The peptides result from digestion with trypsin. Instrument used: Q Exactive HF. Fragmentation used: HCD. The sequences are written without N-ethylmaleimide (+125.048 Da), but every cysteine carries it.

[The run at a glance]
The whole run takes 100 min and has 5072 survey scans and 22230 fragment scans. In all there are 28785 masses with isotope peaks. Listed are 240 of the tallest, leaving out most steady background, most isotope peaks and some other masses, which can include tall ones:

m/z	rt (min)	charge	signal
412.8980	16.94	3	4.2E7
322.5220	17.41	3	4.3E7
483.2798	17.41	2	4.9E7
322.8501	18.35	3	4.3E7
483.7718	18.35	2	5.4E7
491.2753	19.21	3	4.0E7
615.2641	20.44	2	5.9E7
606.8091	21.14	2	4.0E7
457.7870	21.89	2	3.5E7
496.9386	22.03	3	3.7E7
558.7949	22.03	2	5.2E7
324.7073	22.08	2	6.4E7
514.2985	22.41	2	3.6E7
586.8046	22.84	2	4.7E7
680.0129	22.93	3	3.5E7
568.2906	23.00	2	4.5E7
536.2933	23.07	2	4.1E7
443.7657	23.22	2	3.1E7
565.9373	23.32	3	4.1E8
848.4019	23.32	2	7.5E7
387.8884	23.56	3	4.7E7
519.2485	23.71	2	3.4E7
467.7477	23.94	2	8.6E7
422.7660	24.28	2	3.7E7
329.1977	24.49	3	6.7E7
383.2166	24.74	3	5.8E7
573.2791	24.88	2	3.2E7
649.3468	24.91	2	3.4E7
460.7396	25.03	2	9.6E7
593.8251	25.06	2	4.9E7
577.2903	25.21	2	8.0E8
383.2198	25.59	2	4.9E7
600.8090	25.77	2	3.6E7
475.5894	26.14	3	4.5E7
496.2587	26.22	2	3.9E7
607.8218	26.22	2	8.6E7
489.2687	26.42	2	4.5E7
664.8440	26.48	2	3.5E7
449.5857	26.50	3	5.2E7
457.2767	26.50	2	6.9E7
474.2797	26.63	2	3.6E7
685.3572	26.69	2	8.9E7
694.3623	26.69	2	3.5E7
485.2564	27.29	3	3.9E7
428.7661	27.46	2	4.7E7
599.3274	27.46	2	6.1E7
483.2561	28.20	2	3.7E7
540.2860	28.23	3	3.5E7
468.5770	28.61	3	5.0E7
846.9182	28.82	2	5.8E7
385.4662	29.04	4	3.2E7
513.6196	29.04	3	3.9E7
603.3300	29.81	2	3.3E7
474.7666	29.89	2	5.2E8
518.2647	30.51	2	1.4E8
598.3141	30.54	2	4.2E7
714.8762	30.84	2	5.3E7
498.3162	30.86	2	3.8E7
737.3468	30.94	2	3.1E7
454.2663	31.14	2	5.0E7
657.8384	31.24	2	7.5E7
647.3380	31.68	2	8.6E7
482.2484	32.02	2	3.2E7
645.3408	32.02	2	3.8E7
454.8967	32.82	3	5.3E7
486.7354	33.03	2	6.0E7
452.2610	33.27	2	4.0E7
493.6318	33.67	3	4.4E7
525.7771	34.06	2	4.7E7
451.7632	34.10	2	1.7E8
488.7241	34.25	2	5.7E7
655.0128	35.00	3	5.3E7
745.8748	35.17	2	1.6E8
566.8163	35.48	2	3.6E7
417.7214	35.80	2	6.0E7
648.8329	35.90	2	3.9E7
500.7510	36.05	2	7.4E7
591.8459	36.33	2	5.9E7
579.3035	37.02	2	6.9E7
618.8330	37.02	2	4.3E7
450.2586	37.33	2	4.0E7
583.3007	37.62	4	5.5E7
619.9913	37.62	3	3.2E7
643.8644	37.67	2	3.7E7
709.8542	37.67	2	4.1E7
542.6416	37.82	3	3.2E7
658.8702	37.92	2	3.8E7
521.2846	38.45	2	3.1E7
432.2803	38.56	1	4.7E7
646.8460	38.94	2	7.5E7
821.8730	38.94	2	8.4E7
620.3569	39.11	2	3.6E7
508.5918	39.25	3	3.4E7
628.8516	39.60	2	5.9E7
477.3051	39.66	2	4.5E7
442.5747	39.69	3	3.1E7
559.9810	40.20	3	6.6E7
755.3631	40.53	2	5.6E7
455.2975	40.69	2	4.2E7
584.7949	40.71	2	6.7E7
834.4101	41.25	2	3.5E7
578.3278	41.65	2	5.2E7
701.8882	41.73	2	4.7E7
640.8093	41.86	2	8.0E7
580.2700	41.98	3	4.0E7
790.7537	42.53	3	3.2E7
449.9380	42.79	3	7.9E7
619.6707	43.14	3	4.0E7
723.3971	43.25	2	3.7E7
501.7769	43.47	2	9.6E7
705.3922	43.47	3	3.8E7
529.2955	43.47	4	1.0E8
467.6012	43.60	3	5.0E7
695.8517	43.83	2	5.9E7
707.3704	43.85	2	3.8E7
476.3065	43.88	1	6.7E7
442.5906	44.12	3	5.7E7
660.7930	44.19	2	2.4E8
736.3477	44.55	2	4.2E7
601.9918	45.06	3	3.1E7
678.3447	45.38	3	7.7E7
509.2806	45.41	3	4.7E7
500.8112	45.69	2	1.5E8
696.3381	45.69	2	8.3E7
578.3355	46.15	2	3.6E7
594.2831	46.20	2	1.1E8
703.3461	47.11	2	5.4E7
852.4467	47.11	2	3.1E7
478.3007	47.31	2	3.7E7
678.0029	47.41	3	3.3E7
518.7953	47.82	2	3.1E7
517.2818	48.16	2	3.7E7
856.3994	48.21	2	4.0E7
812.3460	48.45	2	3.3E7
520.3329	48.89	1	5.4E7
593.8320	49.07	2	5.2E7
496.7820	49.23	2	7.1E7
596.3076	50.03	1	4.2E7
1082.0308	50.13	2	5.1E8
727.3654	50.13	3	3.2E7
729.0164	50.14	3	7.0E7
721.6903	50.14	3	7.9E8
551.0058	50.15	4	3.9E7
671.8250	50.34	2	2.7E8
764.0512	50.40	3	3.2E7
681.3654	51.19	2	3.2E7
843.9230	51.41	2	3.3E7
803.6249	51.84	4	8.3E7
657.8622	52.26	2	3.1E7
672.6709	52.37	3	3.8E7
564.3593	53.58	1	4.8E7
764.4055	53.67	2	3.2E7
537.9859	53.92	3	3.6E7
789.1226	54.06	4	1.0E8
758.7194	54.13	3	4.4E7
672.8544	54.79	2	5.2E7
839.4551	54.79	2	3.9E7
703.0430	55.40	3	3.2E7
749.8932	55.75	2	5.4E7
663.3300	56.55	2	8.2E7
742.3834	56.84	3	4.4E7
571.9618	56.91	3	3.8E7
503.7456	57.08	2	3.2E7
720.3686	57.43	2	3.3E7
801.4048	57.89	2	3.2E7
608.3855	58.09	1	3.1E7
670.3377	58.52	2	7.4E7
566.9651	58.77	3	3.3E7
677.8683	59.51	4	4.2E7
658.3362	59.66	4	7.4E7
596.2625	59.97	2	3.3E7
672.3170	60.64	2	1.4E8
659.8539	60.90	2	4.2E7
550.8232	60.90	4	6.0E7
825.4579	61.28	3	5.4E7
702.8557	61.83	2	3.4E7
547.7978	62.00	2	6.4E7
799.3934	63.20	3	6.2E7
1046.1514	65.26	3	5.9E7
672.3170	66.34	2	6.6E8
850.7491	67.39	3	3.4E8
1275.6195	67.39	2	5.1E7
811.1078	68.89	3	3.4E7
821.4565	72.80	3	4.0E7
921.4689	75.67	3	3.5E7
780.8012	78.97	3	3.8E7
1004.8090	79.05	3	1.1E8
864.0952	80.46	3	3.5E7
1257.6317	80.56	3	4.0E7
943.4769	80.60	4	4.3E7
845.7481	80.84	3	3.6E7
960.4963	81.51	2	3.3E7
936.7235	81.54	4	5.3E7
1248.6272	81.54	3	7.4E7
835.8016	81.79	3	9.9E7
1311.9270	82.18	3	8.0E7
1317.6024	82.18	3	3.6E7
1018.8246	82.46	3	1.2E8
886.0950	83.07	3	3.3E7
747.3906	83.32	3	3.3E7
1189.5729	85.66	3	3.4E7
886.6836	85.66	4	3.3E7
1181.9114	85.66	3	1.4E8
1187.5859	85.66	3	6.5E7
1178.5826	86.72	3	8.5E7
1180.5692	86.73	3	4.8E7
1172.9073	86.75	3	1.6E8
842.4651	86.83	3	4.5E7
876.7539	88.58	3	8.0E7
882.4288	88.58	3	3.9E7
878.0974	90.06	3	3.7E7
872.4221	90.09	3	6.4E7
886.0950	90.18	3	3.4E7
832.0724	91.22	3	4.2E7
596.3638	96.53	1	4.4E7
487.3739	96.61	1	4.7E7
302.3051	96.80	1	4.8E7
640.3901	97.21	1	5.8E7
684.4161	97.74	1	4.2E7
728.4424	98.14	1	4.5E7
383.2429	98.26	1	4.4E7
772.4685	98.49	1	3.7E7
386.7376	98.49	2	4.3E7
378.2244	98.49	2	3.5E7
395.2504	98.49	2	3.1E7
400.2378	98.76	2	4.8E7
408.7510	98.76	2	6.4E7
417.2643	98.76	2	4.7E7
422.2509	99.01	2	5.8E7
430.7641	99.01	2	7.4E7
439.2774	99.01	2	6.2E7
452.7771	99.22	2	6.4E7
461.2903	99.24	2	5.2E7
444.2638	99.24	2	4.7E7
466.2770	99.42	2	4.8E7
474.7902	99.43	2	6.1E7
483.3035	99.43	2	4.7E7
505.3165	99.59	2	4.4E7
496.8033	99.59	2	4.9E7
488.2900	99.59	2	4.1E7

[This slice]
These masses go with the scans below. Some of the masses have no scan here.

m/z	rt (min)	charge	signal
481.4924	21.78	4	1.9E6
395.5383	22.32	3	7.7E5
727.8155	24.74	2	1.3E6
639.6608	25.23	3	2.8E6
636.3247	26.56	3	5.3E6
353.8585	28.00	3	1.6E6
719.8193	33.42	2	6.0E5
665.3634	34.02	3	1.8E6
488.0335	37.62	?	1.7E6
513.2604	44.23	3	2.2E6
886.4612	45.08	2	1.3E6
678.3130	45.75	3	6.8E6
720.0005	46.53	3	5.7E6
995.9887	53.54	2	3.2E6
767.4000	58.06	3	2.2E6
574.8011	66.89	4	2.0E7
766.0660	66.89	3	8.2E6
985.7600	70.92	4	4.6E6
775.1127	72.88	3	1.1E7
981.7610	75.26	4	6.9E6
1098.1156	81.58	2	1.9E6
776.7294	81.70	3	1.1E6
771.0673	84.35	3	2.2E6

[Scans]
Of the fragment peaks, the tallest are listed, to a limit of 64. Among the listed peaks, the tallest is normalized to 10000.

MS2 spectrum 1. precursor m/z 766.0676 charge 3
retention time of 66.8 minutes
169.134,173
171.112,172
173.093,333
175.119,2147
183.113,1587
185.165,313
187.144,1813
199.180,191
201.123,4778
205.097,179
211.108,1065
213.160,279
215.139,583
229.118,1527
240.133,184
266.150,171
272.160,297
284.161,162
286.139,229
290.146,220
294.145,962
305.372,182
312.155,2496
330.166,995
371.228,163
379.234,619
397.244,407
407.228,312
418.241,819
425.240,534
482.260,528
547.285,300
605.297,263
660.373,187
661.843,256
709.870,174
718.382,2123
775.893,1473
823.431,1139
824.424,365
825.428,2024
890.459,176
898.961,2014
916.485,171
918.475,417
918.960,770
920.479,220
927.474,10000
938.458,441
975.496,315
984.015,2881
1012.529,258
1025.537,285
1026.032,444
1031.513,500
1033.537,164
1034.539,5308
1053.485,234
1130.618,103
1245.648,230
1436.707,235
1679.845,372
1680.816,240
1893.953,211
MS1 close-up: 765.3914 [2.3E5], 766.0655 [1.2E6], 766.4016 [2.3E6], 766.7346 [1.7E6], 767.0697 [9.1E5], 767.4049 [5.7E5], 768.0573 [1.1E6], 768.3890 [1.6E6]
Proposed sequence: EVTLGFVDLLRDDYIEKDR - firm
Marked peaks:
175.119	y1
290.146	y2
418.241	y3
547.285	y4
660.373	y5
823.431	y6
938.458	y7
1053.485	y8
605.297	y9++
661.843	y10++
718.382	y11++
775.893	y12++
825.428	y13++
898.961	y14++
927.474	y15++
984.015	y16++
1034.539	y17++
229.118	b2
330.166	b3
709.870	y11-NH3++
918.475	y15-H2O++
918.960	y15-NH3++
975.496	y16-NH3++
1025.537	y17-H2O++
1026.032	y17-NH3++
211.108	b2-H2O
312.155	b3-H2O
425.240	b4-H2O
482.260	b5-H2O
201.123	a2
171.112	internal LG
187.144	internal TL-CO
205.097	internal GF
215.139	internal TL
272.160	internal TLG
371.228	internal IEK

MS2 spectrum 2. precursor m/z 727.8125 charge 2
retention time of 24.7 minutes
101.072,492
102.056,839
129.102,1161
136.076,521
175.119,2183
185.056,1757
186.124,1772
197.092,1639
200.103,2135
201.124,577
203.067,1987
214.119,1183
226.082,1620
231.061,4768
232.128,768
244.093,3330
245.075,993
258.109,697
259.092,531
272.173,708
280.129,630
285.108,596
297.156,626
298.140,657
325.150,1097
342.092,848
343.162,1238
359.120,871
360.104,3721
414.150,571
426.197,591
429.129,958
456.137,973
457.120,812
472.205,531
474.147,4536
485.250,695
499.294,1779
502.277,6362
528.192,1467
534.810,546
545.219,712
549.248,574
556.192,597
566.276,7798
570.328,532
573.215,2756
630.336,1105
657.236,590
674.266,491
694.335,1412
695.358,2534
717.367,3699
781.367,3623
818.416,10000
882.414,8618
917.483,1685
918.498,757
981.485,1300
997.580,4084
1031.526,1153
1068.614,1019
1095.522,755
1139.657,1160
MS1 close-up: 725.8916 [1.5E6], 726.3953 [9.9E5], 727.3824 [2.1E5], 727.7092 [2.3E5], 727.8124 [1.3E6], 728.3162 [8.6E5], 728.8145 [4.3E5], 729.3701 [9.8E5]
Proposed sequence: DDENVTSQPFM[Oxidation]R - firm
Marked peaks:
175.119	y1
566.276	y4
694.335	y5
781.367	y6
882.414	y7
981.485	y8
1095.522	y9
231.061	b2
360.104	b3
474.147	b4
573.215	b5
674.266	b6
502.277	y4-CH4SO
549.248	y4-NH3
630.336	y5-CH4SO
717.367	y6-CH4SO
818.416	y7-CH4SO
917.483	y8-CH4SO
1031.526	y9-CH4SO
342.092	b3-H2O
456.137	b4-H2O
457.120	b4-NH3
556.192	b5-NH3
657.236	b6-NH3
203.067	a2
545.219	a5
186.124	internal NV-CO
201.124	internal VT
214.119	internal NV
226.082	internal EN-H2O
244.093	internal EN
245.075	internal DE
325.150	internal ENV-H2O
343.162	internal ENV
359.120	internal DEN
101.072	Q immonium
102.056	E immonium

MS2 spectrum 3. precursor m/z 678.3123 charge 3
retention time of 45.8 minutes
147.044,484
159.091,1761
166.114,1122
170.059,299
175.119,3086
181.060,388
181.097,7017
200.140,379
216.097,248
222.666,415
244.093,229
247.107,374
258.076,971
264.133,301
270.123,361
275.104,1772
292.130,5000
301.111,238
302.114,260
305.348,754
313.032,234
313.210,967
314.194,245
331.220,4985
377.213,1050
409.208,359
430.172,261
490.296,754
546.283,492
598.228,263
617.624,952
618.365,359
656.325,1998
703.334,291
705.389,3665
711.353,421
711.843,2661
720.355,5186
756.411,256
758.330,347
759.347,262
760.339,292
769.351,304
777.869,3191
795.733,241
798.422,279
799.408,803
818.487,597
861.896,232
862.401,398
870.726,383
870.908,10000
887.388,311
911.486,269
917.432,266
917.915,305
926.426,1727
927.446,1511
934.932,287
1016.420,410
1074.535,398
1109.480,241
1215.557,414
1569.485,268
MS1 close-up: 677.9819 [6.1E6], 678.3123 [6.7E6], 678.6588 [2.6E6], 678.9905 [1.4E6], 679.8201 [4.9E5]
Proposed sequence: YQWDQGYFQQEIDRR with an M+1 precursor - firm
Marked peaks:
175.119	y1
331.220	y2
166.114	y2++
546.283	y8++
656.325	y10++
720.355	y11++
777.869	y12++
870.908	y13++
934.932	y14++
292.130	b2
313.210	y2-H2O
314.194	y2-NH3
798.422	y6-H2O
799.408	y6-NH3
1074.535	y8-NH3
711.353	y11-H2O++
711.843	y11-NH3++
769.351	y12-NH3++
861.896	y13-H2O++
862.401	y13-NH3++
926.426	y14-NH3++
275.104	b2-NH3
264.133	a2
216.097	internal DQ-CO
244.093	internal DQ
302.114	internal WD
430.172	internal QWD
159.091	W immonium

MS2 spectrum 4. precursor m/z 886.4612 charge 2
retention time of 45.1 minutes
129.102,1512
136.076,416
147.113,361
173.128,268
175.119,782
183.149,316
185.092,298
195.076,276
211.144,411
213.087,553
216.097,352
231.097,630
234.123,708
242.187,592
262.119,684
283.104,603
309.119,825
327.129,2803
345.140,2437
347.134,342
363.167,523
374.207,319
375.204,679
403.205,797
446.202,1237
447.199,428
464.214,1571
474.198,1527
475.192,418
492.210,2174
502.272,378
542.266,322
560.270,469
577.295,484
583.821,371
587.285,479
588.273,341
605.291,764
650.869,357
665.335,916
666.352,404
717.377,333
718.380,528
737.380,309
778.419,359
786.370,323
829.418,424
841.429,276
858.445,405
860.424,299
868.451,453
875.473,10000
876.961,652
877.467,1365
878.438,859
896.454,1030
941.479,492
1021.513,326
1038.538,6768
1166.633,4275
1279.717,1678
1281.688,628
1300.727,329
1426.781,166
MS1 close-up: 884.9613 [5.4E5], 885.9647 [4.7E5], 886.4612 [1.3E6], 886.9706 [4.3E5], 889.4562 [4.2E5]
Proposed sequence: ETNFLKYPIYVGGNR with an M+1 precursor - firm
Marked peaks:
175.119	y1
403.205	y4
502.272	y5
665.335	y6
778.419	y7
875.473	y8
1038.538	y9
1166.633	y10
583.821	y10++
1279.717	y11
1426.781	y12
231.097	b2
345.140	b3
492.210	b4
605.291	b5
896.454	b7
858.445	y8-NH3
1021.513	y9-NH3
213.087	b2-H2O
327.129	b3-H2O
474.198	b4-H2O
587.285	b5-H2O
878.438	b7-H2O
464.214	a4
577.295	a5
868.451	a7
876.961	parent-H2O++
183.149	internal PI-CO
211.144	internal PI
216.097	internal TN
234.123	internal NF-CO
242.187	internal LK
262.119	internal NF
363.167	internal TNF
374.207	internal YPI
375.204	internal NFL
136.076	Y immonium
877.467	parent-H2O++ 13C

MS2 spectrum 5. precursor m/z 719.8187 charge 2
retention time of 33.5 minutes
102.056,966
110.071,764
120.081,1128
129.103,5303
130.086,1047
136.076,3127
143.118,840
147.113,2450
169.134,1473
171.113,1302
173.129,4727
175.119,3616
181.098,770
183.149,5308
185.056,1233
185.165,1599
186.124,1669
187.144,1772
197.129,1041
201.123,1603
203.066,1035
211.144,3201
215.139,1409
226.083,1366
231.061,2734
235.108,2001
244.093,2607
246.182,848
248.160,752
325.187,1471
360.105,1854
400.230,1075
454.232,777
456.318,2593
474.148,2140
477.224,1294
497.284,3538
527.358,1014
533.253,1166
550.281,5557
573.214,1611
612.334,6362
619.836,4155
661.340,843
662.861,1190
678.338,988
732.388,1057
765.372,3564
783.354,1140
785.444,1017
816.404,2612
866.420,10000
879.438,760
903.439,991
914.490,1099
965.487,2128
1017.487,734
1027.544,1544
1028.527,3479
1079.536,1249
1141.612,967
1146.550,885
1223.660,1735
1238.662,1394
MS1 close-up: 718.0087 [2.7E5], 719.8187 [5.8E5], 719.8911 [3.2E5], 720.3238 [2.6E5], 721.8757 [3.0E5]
Relative to scan 2, this peptide measures about 15.99 Da lighter. The peaks in common include scan 2's b2, b3, b4, b5 and y1. Shifted by that mass: scan 2's y4 to 550.281, y5 to 678.338, y6 to 765.372, y7 to 866.420, y8 to 965.487.
Proposed sequence: DDENVTSQPFMR - firm
Marked peaks:
175.119	y1
550.281	y4
678.338	y5
765.372	y6
866.420	y7
965.487	y8
1079.536	y9
231.061	b2
360.105	b3
474.148	b4
573.214	b5
533.253	y4-NH3
203.066	a2
102.056	E immonium
120.081	F immonium

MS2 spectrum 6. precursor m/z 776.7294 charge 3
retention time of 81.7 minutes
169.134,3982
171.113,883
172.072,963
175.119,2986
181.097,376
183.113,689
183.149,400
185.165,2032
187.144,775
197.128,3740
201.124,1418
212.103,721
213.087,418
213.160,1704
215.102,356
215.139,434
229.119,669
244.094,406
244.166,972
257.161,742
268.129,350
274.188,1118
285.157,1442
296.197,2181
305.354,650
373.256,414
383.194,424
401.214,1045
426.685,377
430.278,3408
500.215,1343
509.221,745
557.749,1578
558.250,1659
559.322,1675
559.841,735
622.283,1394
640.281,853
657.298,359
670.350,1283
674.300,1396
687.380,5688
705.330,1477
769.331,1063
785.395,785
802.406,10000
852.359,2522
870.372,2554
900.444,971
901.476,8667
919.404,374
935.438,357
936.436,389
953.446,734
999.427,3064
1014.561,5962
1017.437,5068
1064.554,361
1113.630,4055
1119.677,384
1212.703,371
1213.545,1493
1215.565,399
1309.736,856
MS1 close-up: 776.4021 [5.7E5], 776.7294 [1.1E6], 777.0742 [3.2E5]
Proposed sequence: M[Oxidation]PTFFETFPVVLVDQEGVVR with an M+2 precursor - firm
Marked peaks:
175.119	y1
274.188	y2
373.256	y3
430.278	y4
559.322	y5
687.380	y6
802.406	y7
901.476	y8
1014.561	y9
1113.630	y10
1212.703	y11
640.281	b5
769.331	b6
870.372	b7
1017.437	b8
257.161	y2-NH3
670.350	y6-NH3
181.097	b2-CH4SO
705.330	b6-CH4SO
852.359	b7-H2O
953.446	b8-CH4SO
999.427	b8-H2O
169.134	internal PV-CO
185.165	internal VL-CO
197.128	internal PV
213.160	internal VL
215.102	internal VD
244.094	internal DQ
296.197	internal PVV

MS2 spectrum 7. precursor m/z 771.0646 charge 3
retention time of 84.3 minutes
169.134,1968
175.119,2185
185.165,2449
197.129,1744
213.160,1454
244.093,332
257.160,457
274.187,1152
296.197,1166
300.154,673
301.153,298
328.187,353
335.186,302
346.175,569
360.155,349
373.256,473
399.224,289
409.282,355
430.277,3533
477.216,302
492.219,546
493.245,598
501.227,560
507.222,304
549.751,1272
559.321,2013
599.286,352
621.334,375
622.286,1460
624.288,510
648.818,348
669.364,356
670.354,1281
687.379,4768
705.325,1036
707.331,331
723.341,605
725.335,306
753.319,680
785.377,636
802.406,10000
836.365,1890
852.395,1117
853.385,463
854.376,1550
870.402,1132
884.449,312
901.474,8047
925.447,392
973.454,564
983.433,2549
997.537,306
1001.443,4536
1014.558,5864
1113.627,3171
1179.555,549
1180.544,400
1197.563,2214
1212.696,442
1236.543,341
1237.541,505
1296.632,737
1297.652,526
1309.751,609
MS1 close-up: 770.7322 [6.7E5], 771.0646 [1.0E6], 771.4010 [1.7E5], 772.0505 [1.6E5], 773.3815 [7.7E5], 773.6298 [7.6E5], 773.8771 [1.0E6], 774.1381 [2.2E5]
Proposed sequence: MPTFFETFPVVLVDQEGVVR with an M+1 precursor - firm
Marked peaks:
175.119	y1
274.187	y2
373.256	y3
430.277	y4
559.321	y5
687.379	y6
802.406	y7
901.474	y8
1014.558	y9
1113.627	y10
1212.696	y11
1309.751	y12
477.216	b4
624.288	b5
854.376	b7
1001.443	b8
1197.563	b10
1296.632	b11
257.160	y2-NH3
669.364	y6-H2O
670.354	y6-NH3
335.186	y6-H2O++
785.377	y7-NH3
884.449	y8-NH3
997.537	y9-NH3
836.365	b7-H2O
983.433	b8-H2O
1179.555	b10-H2O
973.454	a8
169.134	internal PV-CO
185.165	internal VL-CO
197.129	internal PV
213.160	internal VL
244.093	internal DQ
296.197	internal PVV
328.187	internal LVD
346.175	internal PTF
409.282	internal PVVL
493.245	internal PTFF
622.286	internal PTFFE

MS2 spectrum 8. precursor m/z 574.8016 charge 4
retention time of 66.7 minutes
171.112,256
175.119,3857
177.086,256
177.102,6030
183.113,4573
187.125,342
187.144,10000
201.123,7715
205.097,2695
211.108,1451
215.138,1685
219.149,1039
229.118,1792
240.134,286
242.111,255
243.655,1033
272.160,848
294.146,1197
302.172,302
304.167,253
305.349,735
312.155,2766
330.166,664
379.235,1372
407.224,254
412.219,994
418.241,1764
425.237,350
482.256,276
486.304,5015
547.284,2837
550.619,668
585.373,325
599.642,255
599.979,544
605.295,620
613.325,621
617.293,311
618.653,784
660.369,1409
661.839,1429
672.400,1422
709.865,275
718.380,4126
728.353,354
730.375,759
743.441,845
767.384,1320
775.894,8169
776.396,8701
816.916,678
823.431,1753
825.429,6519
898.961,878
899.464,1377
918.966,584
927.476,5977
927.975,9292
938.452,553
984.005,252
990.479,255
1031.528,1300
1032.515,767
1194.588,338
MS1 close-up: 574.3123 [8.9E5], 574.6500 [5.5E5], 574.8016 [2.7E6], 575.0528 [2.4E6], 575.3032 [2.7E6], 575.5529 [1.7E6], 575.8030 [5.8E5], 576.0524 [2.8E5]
The same neutral mass as scan 1, at another charge and at about the same time. Recurring here: scan 1's y7, y9++, y10++, y11++, y12++, y13++, y14++ and y15++.
Proposed sequence: EVTLGFVDLLRDDYIEKDR - firm
Marked peaks:
175.119	y1
418.241	y3
547.284	y4
660.369	y5
823.431	y6
412.219	y6++
938.452	y7
605.295	y9++
661.839	y10++
718.380	y11++
775.894	y12++
825.429	y13++
550.619	y13+++
898.961	y14++
599.642	y14+++
927.476	y15++
618.653	y15+++
229.118	b2
330.166	b3
709.865	y11-NH3++
767.384	y12-NH3++
816.916	y13-NH3++
918.966	y15-NH3++
211.108	b2-H2O
312.155	b3-H2O
425.237	b4-H2O
482.256	b5-H2O
201.123	a2
302.172	a3
171.112	internal LG
177.102	internal GF-CO
187.144	internal TL-CO
205.097	internal GF
215.138	internal TL
272.160	internal TLG
304.167	internal GFV
599.979	y14+++ 13C
776.396	y12++ 13C
899.464	y14++ 13C
927.975	y15++ 13C

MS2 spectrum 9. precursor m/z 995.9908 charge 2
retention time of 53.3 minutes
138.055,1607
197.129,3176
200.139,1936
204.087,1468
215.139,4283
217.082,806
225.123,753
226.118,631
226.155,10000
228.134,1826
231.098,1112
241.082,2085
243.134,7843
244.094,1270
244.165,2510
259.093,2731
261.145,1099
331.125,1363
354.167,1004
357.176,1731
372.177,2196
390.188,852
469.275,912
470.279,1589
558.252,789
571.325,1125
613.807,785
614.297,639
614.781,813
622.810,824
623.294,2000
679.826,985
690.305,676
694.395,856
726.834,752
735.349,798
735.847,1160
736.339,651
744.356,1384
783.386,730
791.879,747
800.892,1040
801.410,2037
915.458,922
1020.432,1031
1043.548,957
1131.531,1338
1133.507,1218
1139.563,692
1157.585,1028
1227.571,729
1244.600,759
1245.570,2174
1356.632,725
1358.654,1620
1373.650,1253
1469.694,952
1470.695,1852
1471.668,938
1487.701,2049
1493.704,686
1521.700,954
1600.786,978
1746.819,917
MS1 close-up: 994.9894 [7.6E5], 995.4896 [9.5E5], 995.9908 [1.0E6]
Proposed sequence: ELPKPFTTENSENIEEI with an M+1 precursor - firm
Marked peaks:
261.145	y2
390.188	y3
243.134	b2
1043.548	b9
1157.585	b10
1244.600	b11
622.810	b11++
1373.650	b12
1487.701	b13
744.356	b13++
1600.786	b14
800.892	b14++
372.177	y3-H2O
225.123	b2-H2O
694.395	b6-H2O
1139.563	b10-H2O
613.807	b11-H2O++
614.297	b11-NH3++
1356.632	b12-NH3
1469.694	b13-H2O
1470.695	b13-NH3
735.349	b13-H2O++
735.847	b13-NH3++
215.139	a2
331.125	internal ENS
357.176	internal ENI
470.279	internal PKPF
571.325	internal PKPFT
690.305	internal PFTTEN

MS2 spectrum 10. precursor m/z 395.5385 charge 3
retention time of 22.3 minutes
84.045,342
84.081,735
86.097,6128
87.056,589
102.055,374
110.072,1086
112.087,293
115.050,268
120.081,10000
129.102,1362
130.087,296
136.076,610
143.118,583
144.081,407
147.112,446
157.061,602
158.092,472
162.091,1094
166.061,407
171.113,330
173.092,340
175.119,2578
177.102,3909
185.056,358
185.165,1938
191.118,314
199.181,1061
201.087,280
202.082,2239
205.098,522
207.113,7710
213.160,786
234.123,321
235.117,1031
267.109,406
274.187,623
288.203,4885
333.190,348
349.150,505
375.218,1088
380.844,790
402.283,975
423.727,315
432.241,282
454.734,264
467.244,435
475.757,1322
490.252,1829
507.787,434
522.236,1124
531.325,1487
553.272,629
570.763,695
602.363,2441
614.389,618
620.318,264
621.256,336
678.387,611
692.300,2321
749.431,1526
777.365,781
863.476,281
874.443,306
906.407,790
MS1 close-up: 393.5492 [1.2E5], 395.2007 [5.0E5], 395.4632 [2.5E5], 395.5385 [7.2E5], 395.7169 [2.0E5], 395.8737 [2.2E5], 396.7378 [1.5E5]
Proposed sequence: GFAERYGDLR with an M+1 precursor - tentative
Marked peaks:
175.119	y1
288.203	y2
454.734	y7++
490.252	y8++
205.098	b2
158.092	y1-NH3
177.102	a2
84.045	E-H2O immonium
86.097	L/I immonium
102.055	E immonium
112.087	R-NH3 immonium
120.081	F immonium
136.076	Y immonium

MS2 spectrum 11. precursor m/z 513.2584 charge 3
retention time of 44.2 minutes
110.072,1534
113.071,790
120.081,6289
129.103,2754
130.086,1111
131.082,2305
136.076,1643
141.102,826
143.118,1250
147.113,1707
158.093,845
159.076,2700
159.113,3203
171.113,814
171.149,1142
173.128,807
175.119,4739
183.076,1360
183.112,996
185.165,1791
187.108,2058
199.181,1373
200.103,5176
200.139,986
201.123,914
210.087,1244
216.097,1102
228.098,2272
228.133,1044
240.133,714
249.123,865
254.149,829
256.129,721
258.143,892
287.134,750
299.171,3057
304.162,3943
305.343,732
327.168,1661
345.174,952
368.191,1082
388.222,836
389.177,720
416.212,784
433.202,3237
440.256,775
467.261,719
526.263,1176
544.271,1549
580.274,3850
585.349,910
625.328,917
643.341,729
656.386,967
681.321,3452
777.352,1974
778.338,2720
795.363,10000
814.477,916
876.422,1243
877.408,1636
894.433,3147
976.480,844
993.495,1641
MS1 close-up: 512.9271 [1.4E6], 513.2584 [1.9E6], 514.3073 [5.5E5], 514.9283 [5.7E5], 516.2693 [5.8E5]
Proposed sequence: ASSVAQVVNTFEER with an M+1 precursor - firm
Marked peaks:
175.119	y1
304.162	y2
433.202	y3
580.274	y4
681.321	y5
795.363	y6
894.433	y7
993.495	y8
159.076	b2
345.174	b4
416.212	b5
544.271	b6
643.341	b7
158.093	y1-NH3
287.134	y2-NH3
777.352	y6-H2O
778.338	y6-NH3
389.177	y6-H2O++
876.422	y7-H2O
877.408	y7-NH3
976.480	y8-NH3
228.098	b3-H2O
327.168	b4-H2O
526.263	b6-H2O
625.328	b7-H2O
131.082	a2
143.118	internal VA-CO
159.113	internal SV-CO
171.113	internal VA
187.108	internal SV
200.103	internal AQ
200.139	internal QV-CO
216.097	internal NT
228.133	internal QV
240.133	internal SVA-H2O
249.123	internal TF
258.143	internal SVA
299.171	internal VAQ
120.081	F immonium

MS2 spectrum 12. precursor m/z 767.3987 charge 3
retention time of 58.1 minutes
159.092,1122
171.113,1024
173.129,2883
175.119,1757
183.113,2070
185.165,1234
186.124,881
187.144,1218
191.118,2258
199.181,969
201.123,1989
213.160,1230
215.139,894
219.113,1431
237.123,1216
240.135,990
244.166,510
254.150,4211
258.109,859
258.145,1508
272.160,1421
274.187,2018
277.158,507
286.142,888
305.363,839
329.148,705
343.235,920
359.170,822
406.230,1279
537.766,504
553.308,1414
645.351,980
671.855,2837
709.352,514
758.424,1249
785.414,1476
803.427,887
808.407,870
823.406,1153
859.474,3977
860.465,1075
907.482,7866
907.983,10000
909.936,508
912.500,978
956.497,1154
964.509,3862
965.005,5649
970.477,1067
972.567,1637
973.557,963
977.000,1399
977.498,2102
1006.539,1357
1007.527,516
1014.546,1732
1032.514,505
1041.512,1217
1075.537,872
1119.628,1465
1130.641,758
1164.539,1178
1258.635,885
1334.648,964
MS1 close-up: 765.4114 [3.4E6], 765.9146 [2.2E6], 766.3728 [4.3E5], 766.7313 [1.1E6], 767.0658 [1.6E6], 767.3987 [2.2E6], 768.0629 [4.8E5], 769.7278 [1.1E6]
Proposed sequence: GVSHITGGNFAQSAITINGWLR with an M+1 precursor - tentative or GVSHITGGNFAQ[Deamidated]SAITINGWLR - speculative
Marked peaks for the first candidate:
175.119	y1
645.351	y5
758.424	y6
859.474	y7
972.567	y8
1130.641	y10
709.352	b8
823.406	b9
970.477	b10
1041.512	b11
159.092	W immonium

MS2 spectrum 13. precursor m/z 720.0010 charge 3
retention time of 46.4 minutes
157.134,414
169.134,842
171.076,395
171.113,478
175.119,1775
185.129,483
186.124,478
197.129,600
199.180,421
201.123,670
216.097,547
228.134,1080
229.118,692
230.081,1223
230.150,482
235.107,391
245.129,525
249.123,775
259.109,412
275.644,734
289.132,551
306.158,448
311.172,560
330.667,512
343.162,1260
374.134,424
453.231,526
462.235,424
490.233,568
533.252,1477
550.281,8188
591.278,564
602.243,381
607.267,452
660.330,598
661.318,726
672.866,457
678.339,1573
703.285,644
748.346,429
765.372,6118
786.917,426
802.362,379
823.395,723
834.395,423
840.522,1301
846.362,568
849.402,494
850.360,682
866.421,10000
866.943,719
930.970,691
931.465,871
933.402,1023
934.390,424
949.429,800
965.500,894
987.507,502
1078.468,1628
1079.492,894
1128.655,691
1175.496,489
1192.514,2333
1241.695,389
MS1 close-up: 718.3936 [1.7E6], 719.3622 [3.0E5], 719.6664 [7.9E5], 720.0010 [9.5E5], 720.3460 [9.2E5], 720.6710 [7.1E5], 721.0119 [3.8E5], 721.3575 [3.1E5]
Proposed sequence: GGLDFTKDDENVTSQPFMR with an M+1 precursor - firm
Marked peaks:
175.119	y1
306.158	y2
453.231	y3
550.281	y4
275.644	y4++
678.339	y5
765.372	y6
866.421	y7
228.134	b3
343.162	b4
490.233	b5
591.278	b6
834.395	b8
949.429	b9
1078.468	b10
1192.514	b11
289.132	y2-NH3
533.252	y4-NH3
661.318	y5-NH3
748.346	y6-NH3
1175.496	b11-NH3
462.235	a5
171.113	internal GL
201.123	internal VT
216.097	internal SQ
229.118	internal LD
230.150	internal TK
245.129	internal PF
249.123	internal FT

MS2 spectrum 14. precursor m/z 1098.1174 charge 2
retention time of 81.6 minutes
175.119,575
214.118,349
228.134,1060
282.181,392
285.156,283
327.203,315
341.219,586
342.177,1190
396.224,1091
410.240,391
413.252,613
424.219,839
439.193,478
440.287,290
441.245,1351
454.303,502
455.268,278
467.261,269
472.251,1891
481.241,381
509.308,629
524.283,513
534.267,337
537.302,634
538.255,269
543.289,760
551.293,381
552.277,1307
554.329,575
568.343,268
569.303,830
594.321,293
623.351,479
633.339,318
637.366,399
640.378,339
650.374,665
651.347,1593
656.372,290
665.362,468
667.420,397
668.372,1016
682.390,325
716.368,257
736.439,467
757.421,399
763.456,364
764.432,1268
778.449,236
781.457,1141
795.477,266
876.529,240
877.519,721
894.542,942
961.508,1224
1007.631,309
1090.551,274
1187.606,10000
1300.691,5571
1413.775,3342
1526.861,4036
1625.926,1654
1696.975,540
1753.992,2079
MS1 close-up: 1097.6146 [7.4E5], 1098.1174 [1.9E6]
Proposed sequence: GGLNVGAVLILPEGFTLAPAER with an M+1 precursor - firm
Marked peaks:
175.119	y1
472.251	y4
543.289	y5
656.372	y6
757.421	y7
961.508	y9
1090.551	y10
1187.606	y11
1300.691	y12
1413.775	y13
1526.861	y14
1625.926	y15
1696.975	y16
1753.992	y17
228.134	b3
342.177	b4
441.245	b5
569.303	b7
668.372	b8
781.457	b9
894.542	b10
1007.631	b11
424.219	b5-NH3
481.241	b6-NH3
551.293	b7-H2O
552.277	b7-NH3
651.347	b8-NH3
764.432	b9-NH3
876.529	b10-H2O
877.519	b10-NH3
413.252	a5
640.378	a8
214.118	internal NV
282.181	internal LAP
285.156	internal GLN
327.203	internal LNV
341.219	internal GAVL

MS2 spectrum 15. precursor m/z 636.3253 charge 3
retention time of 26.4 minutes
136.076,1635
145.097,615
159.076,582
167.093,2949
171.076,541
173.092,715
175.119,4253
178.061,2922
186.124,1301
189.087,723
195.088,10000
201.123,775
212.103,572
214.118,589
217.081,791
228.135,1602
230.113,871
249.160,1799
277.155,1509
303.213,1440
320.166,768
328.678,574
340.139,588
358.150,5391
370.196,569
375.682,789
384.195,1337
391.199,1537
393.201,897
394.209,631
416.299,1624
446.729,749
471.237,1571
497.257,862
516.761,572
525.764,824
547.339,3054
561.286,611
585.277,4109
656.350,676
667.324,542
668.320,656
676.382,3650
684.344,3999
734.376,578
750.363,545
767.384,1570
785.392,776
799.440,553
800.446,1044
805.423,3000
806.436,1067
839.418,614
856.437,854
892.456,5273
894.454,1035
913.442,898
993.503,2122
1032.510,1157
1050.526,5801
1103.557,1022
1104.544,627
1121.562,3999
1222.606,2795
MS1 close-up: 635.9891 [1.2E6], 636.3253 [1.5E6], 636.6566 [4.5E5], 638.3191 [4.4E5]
Proposed sequence: GHYLNVTAGTSEEMLKR with an M+1 precursor - firm
Marked peaks:
175.119	y1
303.213	y2
416.299	y3
547.339	y4
676.382	y5
805.423	y6
892.456	y7
446.729	y7++
993.503	y8
497.257	y8++
1050.526	y9
525.764	y9++
1121.562	y10
561.286	y10++
1222.606	y11
195.088	b2
358.150	b3
471.237	b4
585.277	b5
684.344	b6
785.392	b7
393.201	b7++
856.437	b8
394.209	y6-H2O++
1032.510	y9-H2O
516.761	y9-H2O++
1103.557	y10-H2O
1104.544	y10-NH3
340.139	b3-H2O
667.324	b6-NH3
767.384	b7-H2O
384.195	b7-H2O++
167.093	a2
656.350	a6
145.097	internal TA-CO
159.076	internal GT
171.076	internal TS-H2O
173.092	internal TA
186.124	internal NV-CO
189.087	internal TS
201.123	internal VT
212.103	internal TAG-H2O
214.118	internal NV
217.081	internal SE
228.135	internal LN
230.113	internal TAG
249.160	internal YL-CO
277.155	internal YL
391.199	internal YLN
136.076	Y immonium

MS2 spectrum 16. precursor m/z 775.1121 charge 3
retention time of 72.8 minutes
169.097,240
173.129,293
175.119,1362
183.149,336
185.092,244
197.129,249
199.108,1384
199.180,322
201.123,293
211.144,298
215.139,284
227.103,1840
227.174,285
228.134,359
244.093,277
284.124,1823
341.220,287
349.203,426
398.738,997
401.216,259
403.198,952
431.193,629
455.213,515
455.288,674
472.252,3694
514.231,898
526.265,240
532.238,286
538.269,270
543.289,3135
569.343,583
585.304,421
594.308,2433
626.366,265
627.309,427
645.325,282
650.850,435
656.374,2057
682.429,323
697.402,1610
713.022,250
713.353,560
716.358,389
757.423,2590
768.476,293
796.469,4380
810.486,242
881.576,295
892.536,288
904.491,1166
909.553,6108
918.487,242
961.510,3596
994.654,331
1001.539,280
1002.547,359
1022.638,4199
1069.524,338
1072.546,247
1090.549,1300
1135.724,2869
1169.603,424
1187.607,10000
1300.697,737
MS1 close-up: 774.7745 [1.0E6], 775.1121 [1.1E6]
Proposed sequence: KGGLNVGAVLILPEGFTLAPAER with an M+1 precursor - firm
Marked peaks:
175.119	y1
472.252	y4
543.289	y5
656.374	y6
757.423	y7
904.491	y8
961.510	y9
1090.549	y10
1187.607	y11
594.308	y11++
1300.697	y12
650.850	y12++
569.343	b6
626.366	b7
697.402	b8
349.203	b8++
796.469	b9
398.738	b9++
909.553	b10
1022.638	b11
1135.724	b12
526.265	y5-NH3
1072.546	y10-H2O
1169.603	y11-H2O
585.304	y11-H2O++
169.097	b2-NH3
768.476	a9
183.149	internal LP-CO
197.129	internal TL-H2O
199.108	internal PE-CO
199.180	internal LI-CO
211.144	internal LP
215.139	internal TL
227.103	internal PE
227.174	internal LI
228.134	internal LN
284.124	internal PEG
341.220	internal GAVL
431.193	internal PEGF
532.238	internal PEGFT
645.325	internal PEGFTL

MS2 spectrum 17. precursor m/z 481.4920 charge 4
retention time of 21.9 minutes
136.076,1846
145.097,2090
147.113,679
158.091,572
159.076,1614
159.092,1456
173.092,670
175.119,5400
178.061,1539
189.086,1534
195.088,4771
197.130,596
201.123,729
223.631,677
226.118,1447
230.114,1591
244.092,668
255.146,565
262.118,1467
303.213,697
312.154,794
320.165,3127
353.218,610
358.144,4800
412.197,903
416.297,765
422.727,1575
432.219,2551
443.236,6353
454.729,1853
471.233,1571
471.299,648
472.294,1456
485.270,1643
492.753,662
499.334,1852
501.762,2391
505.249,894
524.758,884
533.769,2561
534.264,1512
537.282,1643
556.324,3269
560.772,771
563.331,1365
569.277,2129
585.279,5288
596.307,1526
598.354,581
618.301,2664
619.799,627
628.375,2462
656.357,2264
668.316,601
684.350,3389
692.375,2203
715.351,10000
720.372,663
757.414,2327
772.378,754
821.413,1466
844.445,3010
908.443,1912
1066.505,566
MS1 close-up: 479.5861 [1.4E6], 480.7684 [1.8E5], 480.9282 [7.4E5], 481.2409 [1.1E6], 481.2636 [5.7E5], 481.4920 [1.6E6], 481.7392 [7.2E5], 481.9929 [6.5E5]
Proposed sequence: GHYLNVTAGTSEEM[Oxidation]LKR with an M+1 precursor - firm
Marked peaks:
175.119	y1
303.213	y2
416.297	y3
563.331	y4
692.375	y5
821.413	y6
908.443	y7
454.729	y7++
505.249	y8++
1066.505	y9
533.769	y9++
569.277	y10++
619.799	y11++
195.088	b2
358.144	b3
471.233	b4
585.279	b5
684.350	b6
158.091	y1-NH3
499.334	y4-CH4SO
628.375	y5-CH4SO
757.414	y6-CH4SO
844.445	y7-CH4SO
422.727	y7-CH4SO++
501.762	y9-CH4SO++
524.758	y9-H2O++
537.282	y10-CH4SO++
560.772	y10-NH3++
443.236	a4
230.114	internal TAG
136.076	Y immonium

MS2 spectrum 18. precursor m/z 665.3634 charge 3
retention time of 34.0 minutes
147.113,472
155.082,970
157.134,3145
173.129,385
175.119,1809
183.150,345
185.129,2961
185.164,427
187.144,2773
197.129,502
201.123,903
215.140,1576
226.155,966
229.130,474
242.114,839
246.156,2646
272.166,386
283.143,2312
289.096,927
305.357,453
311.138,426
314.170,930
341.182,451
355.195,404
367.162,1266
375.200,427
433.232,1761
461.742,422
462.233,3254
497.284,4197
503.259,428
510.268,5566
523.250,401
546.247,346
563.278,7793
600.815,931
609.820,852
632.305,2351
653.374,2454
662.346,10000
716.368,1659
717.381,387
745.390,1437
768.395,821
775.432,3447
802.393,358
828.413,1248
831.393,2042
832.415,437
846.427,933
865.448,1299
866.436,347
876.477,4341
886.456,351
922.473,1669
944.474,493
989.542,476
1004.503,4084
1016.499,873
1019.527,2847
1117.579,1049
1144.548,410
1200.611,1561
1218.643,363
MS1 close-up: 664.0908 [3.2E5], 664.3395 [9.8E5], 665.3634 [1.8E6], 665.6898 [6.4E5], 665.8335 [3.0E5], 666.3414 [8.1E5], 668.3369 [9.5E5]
Proposed sequence: IASTPKGGYEITIVTSEAR with an M+1 precursor - firm
Marked peaks:
175.119	y1
246.156	y2
375.200	y3
462.233	y4
563.278	y5
662.346	y6
775.432	y7
876.477	y8
185.129	b2
1004.503	b10
1117.579	b11
1218.643	b12
609.820	b12++
229.130	y2-NH3
546.247	y5-NH3
355.195	b4-H2O
1200.611	b12-H2O
600.815	b12-H2O++
865.448	b17-H2O++
157.134	a2
173.129	internal VT-CO
187.144	internal IT-CO
197.129	internal IT-H2O
201.123	internal VT
215.140	internal IT
226.155	internal PK
503.259	internal PKGGY
632.305	internal PKGGYE

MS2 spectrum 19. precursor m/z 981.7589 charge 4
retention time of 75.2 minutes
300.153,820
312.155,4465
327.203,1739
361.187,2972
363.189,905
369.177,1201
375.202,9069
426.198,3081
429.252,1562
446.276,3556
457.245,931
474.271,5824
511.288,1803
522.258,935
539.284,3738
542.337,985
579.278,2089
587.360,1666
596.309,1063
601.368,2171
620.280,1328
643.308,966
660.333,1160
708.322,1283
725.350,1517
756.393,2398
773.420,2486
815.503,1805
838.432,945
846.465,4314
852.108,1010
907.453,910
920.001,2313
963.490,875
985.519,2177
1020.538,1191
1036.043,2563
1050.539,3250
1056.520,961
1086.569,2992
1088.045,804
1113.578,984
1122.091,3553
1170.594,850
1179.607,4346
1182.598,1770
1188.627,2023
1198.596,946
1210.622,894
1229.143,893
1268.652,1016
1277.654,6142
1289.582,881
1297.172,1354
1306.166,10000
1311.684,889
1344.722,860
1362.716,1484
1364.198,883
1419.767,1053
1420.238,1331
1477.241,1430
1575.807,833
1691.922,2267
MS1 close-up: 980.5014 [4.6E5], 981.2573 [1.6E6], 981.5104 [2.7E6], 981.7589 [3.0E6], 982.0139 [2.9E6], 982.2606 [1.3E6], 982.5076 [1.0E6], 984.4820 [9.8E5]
Proposed sequence: IFNVLGEPVDNLGPVDATTMFPIHRPAPAFTQLDTK with an M+2 precursor - good or IFNVLGEPVDN[Deamidated]LGPVDATTMFPIHRPAPAFTQLDTK with an M+1 precursor - speculative
Marked peaks for the first candidate:
363.189	y3
1020.538	y9
1188.627	y11
1344.722	y12
1691.922	y15
846.465	y15++
920.001	y16++
985.519	y17++
1036.043	y18++
1086.569	y19++
1122.091	y20++
1179.607	y21++
1229.143	y22++
1277.654	y23++
852.108	y23+++
1306.166	y24++
1362.716	y25++
1477.241	y27++
1050.539	y29+++
375.202	b3
474.271	b4
587.360	b5
773.420	b7
1198.596	b11
1311.684	b12
1113.578	y20-NH3++
1268.652	y23-H2O++
1297.172	y24-H2O++
457.245	b4-NH3
756.393	b7-NH3
446.276	a4
300.153	internal LGE
312.155	internal PVD
327.203	internal NVL
361.187	internal FNV
369.177	internal GPVD
426.198	internal PVDN
539.284	internal PVDNL

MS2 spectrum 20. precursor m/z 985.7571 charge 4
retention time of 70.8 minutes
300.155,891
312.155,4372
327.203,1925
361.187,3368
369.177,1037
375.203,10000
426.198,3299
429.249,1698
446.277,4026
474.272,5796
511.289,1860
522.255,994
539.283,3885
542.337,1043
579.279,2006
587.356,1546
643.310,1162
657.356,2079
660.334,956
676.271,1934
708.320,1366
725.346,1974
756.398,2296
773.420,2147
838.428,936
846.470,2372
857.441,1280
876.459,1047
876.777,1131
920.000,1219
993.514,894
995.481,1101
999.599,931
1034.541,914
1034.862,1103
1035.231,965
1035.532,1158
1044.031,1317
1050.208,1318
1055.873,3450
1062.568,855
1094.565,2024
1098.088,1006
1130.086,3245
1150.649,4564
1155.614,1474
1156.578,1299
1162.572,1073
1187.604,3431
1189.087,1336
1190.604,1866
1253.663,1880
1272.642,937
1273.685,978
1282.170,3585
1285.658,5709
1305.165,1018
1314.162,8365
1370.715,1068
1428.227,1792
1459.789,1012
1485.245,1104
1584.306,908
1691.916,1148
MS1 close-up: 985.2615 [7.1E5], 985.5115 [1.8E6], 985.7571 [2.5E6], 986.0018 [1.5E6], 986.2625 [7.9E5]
Proposed sequence: IFNVLGEPVDNLGPVDATTM[Oxidation]FPIHRPAPAFTQLDTK with an M+2 precursor - tentative or IFNVLGEPVDN[Deamidated]LGPVDATTM[Oxidation]FPIHRPAPAFTQLDTK with an M+1 precursor - speculative
Marked peaks for the first candidate:
1691.916	y15
846.470	y15++
920.000	y16++
993.514	y17++
1094.565	y19++
1130.086	y20++
1187.604	y21++
1285.658	y23++
857.441	y23+++
1314.162	y24++
1370.715	y25++
1485.245	y27++
1055.873	y29+++
375.203	b3
474.272	b4
587.356	b5
773.420	b7
1035.532	y18-NH3++
1062.568	y19-CH4SO++
1098.088	y20-CH4SO++
1253.663	y23-CH4SO++
1282.170	y24-CH4SO++
1305.165	y24-H2O++
756.398	b7-NH3
446.277	a4
300.155	internal LGE
312.155	internal PVD
327.203	internal NVL
361.187	internal FNV
369.177	internal GPVD
426.198	internal PVDN
539.283	internal PVDNL

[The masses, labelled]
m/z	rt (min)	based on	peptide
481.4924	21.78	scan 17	GHYLNVTAGTSEEM[Oxidation]LKR with an M+1 precursor
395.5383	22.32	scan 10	GFAERYGDLR with an M+1 precursor (only a guess)
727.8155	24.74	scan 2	DDENVTSQPFM[Oxidation]R
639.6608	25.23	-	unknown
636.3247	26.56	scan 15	GHYLNVTAGTSEEMLKR with an M+1 precursor
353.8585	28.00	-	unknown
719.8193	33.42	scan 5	DDENVTSQPFMR
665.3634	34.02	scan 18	IASTPKGGYEITIVTSEAR with an M+1 precursor
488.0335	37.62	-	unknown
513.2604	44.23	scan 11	ASSVAQVVNTFEER with an M+1 precursor
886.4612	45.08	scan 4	ETNFLKYPIYVGGNR with an M+1 precursor
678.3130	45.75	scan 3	YQWDQGYFQQEIDRR with an M+1 precursor
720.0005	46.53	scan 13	GGLDFTKDDENVTSQPFMR with an M+1 precursor
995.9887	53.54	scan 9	ELPKPFTTENSENIEEI with an M+1 precursor
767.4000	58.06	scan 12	GVSHITGGNFAQSAITINGWLR with an M+1 precursor (uncertain)
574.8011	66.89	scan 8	EVTLGFVDLLRDDYIEKDR
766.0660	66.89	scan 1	EVTLGFVDLLRDDYIEKDR
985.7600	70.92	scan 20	IFNVLGEPVDNLGPVDATTM[Oxidation]FPIHRPAPAFTQLDTK with an M+2 precursor (uncertain)
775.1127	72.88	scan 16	KGGLNVGAVLILPEGFTLAPAER with an M+1 precursor
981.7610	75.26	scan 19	IFNVLGEPVDNLGPVDATTMFPIHRPAPAFTQLDTK with an M+2 precursor
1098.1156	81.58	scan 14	GGLNVGAVLILPEGFTLAPAER with an M+1 precursor
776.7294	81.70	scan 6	M[Oxidation]PTFFETFPVVLVDQEGVVR with an M+2 precursor
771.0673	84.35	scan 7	MPTFFETFPVVLVDQEGVVR with an M+1 precursor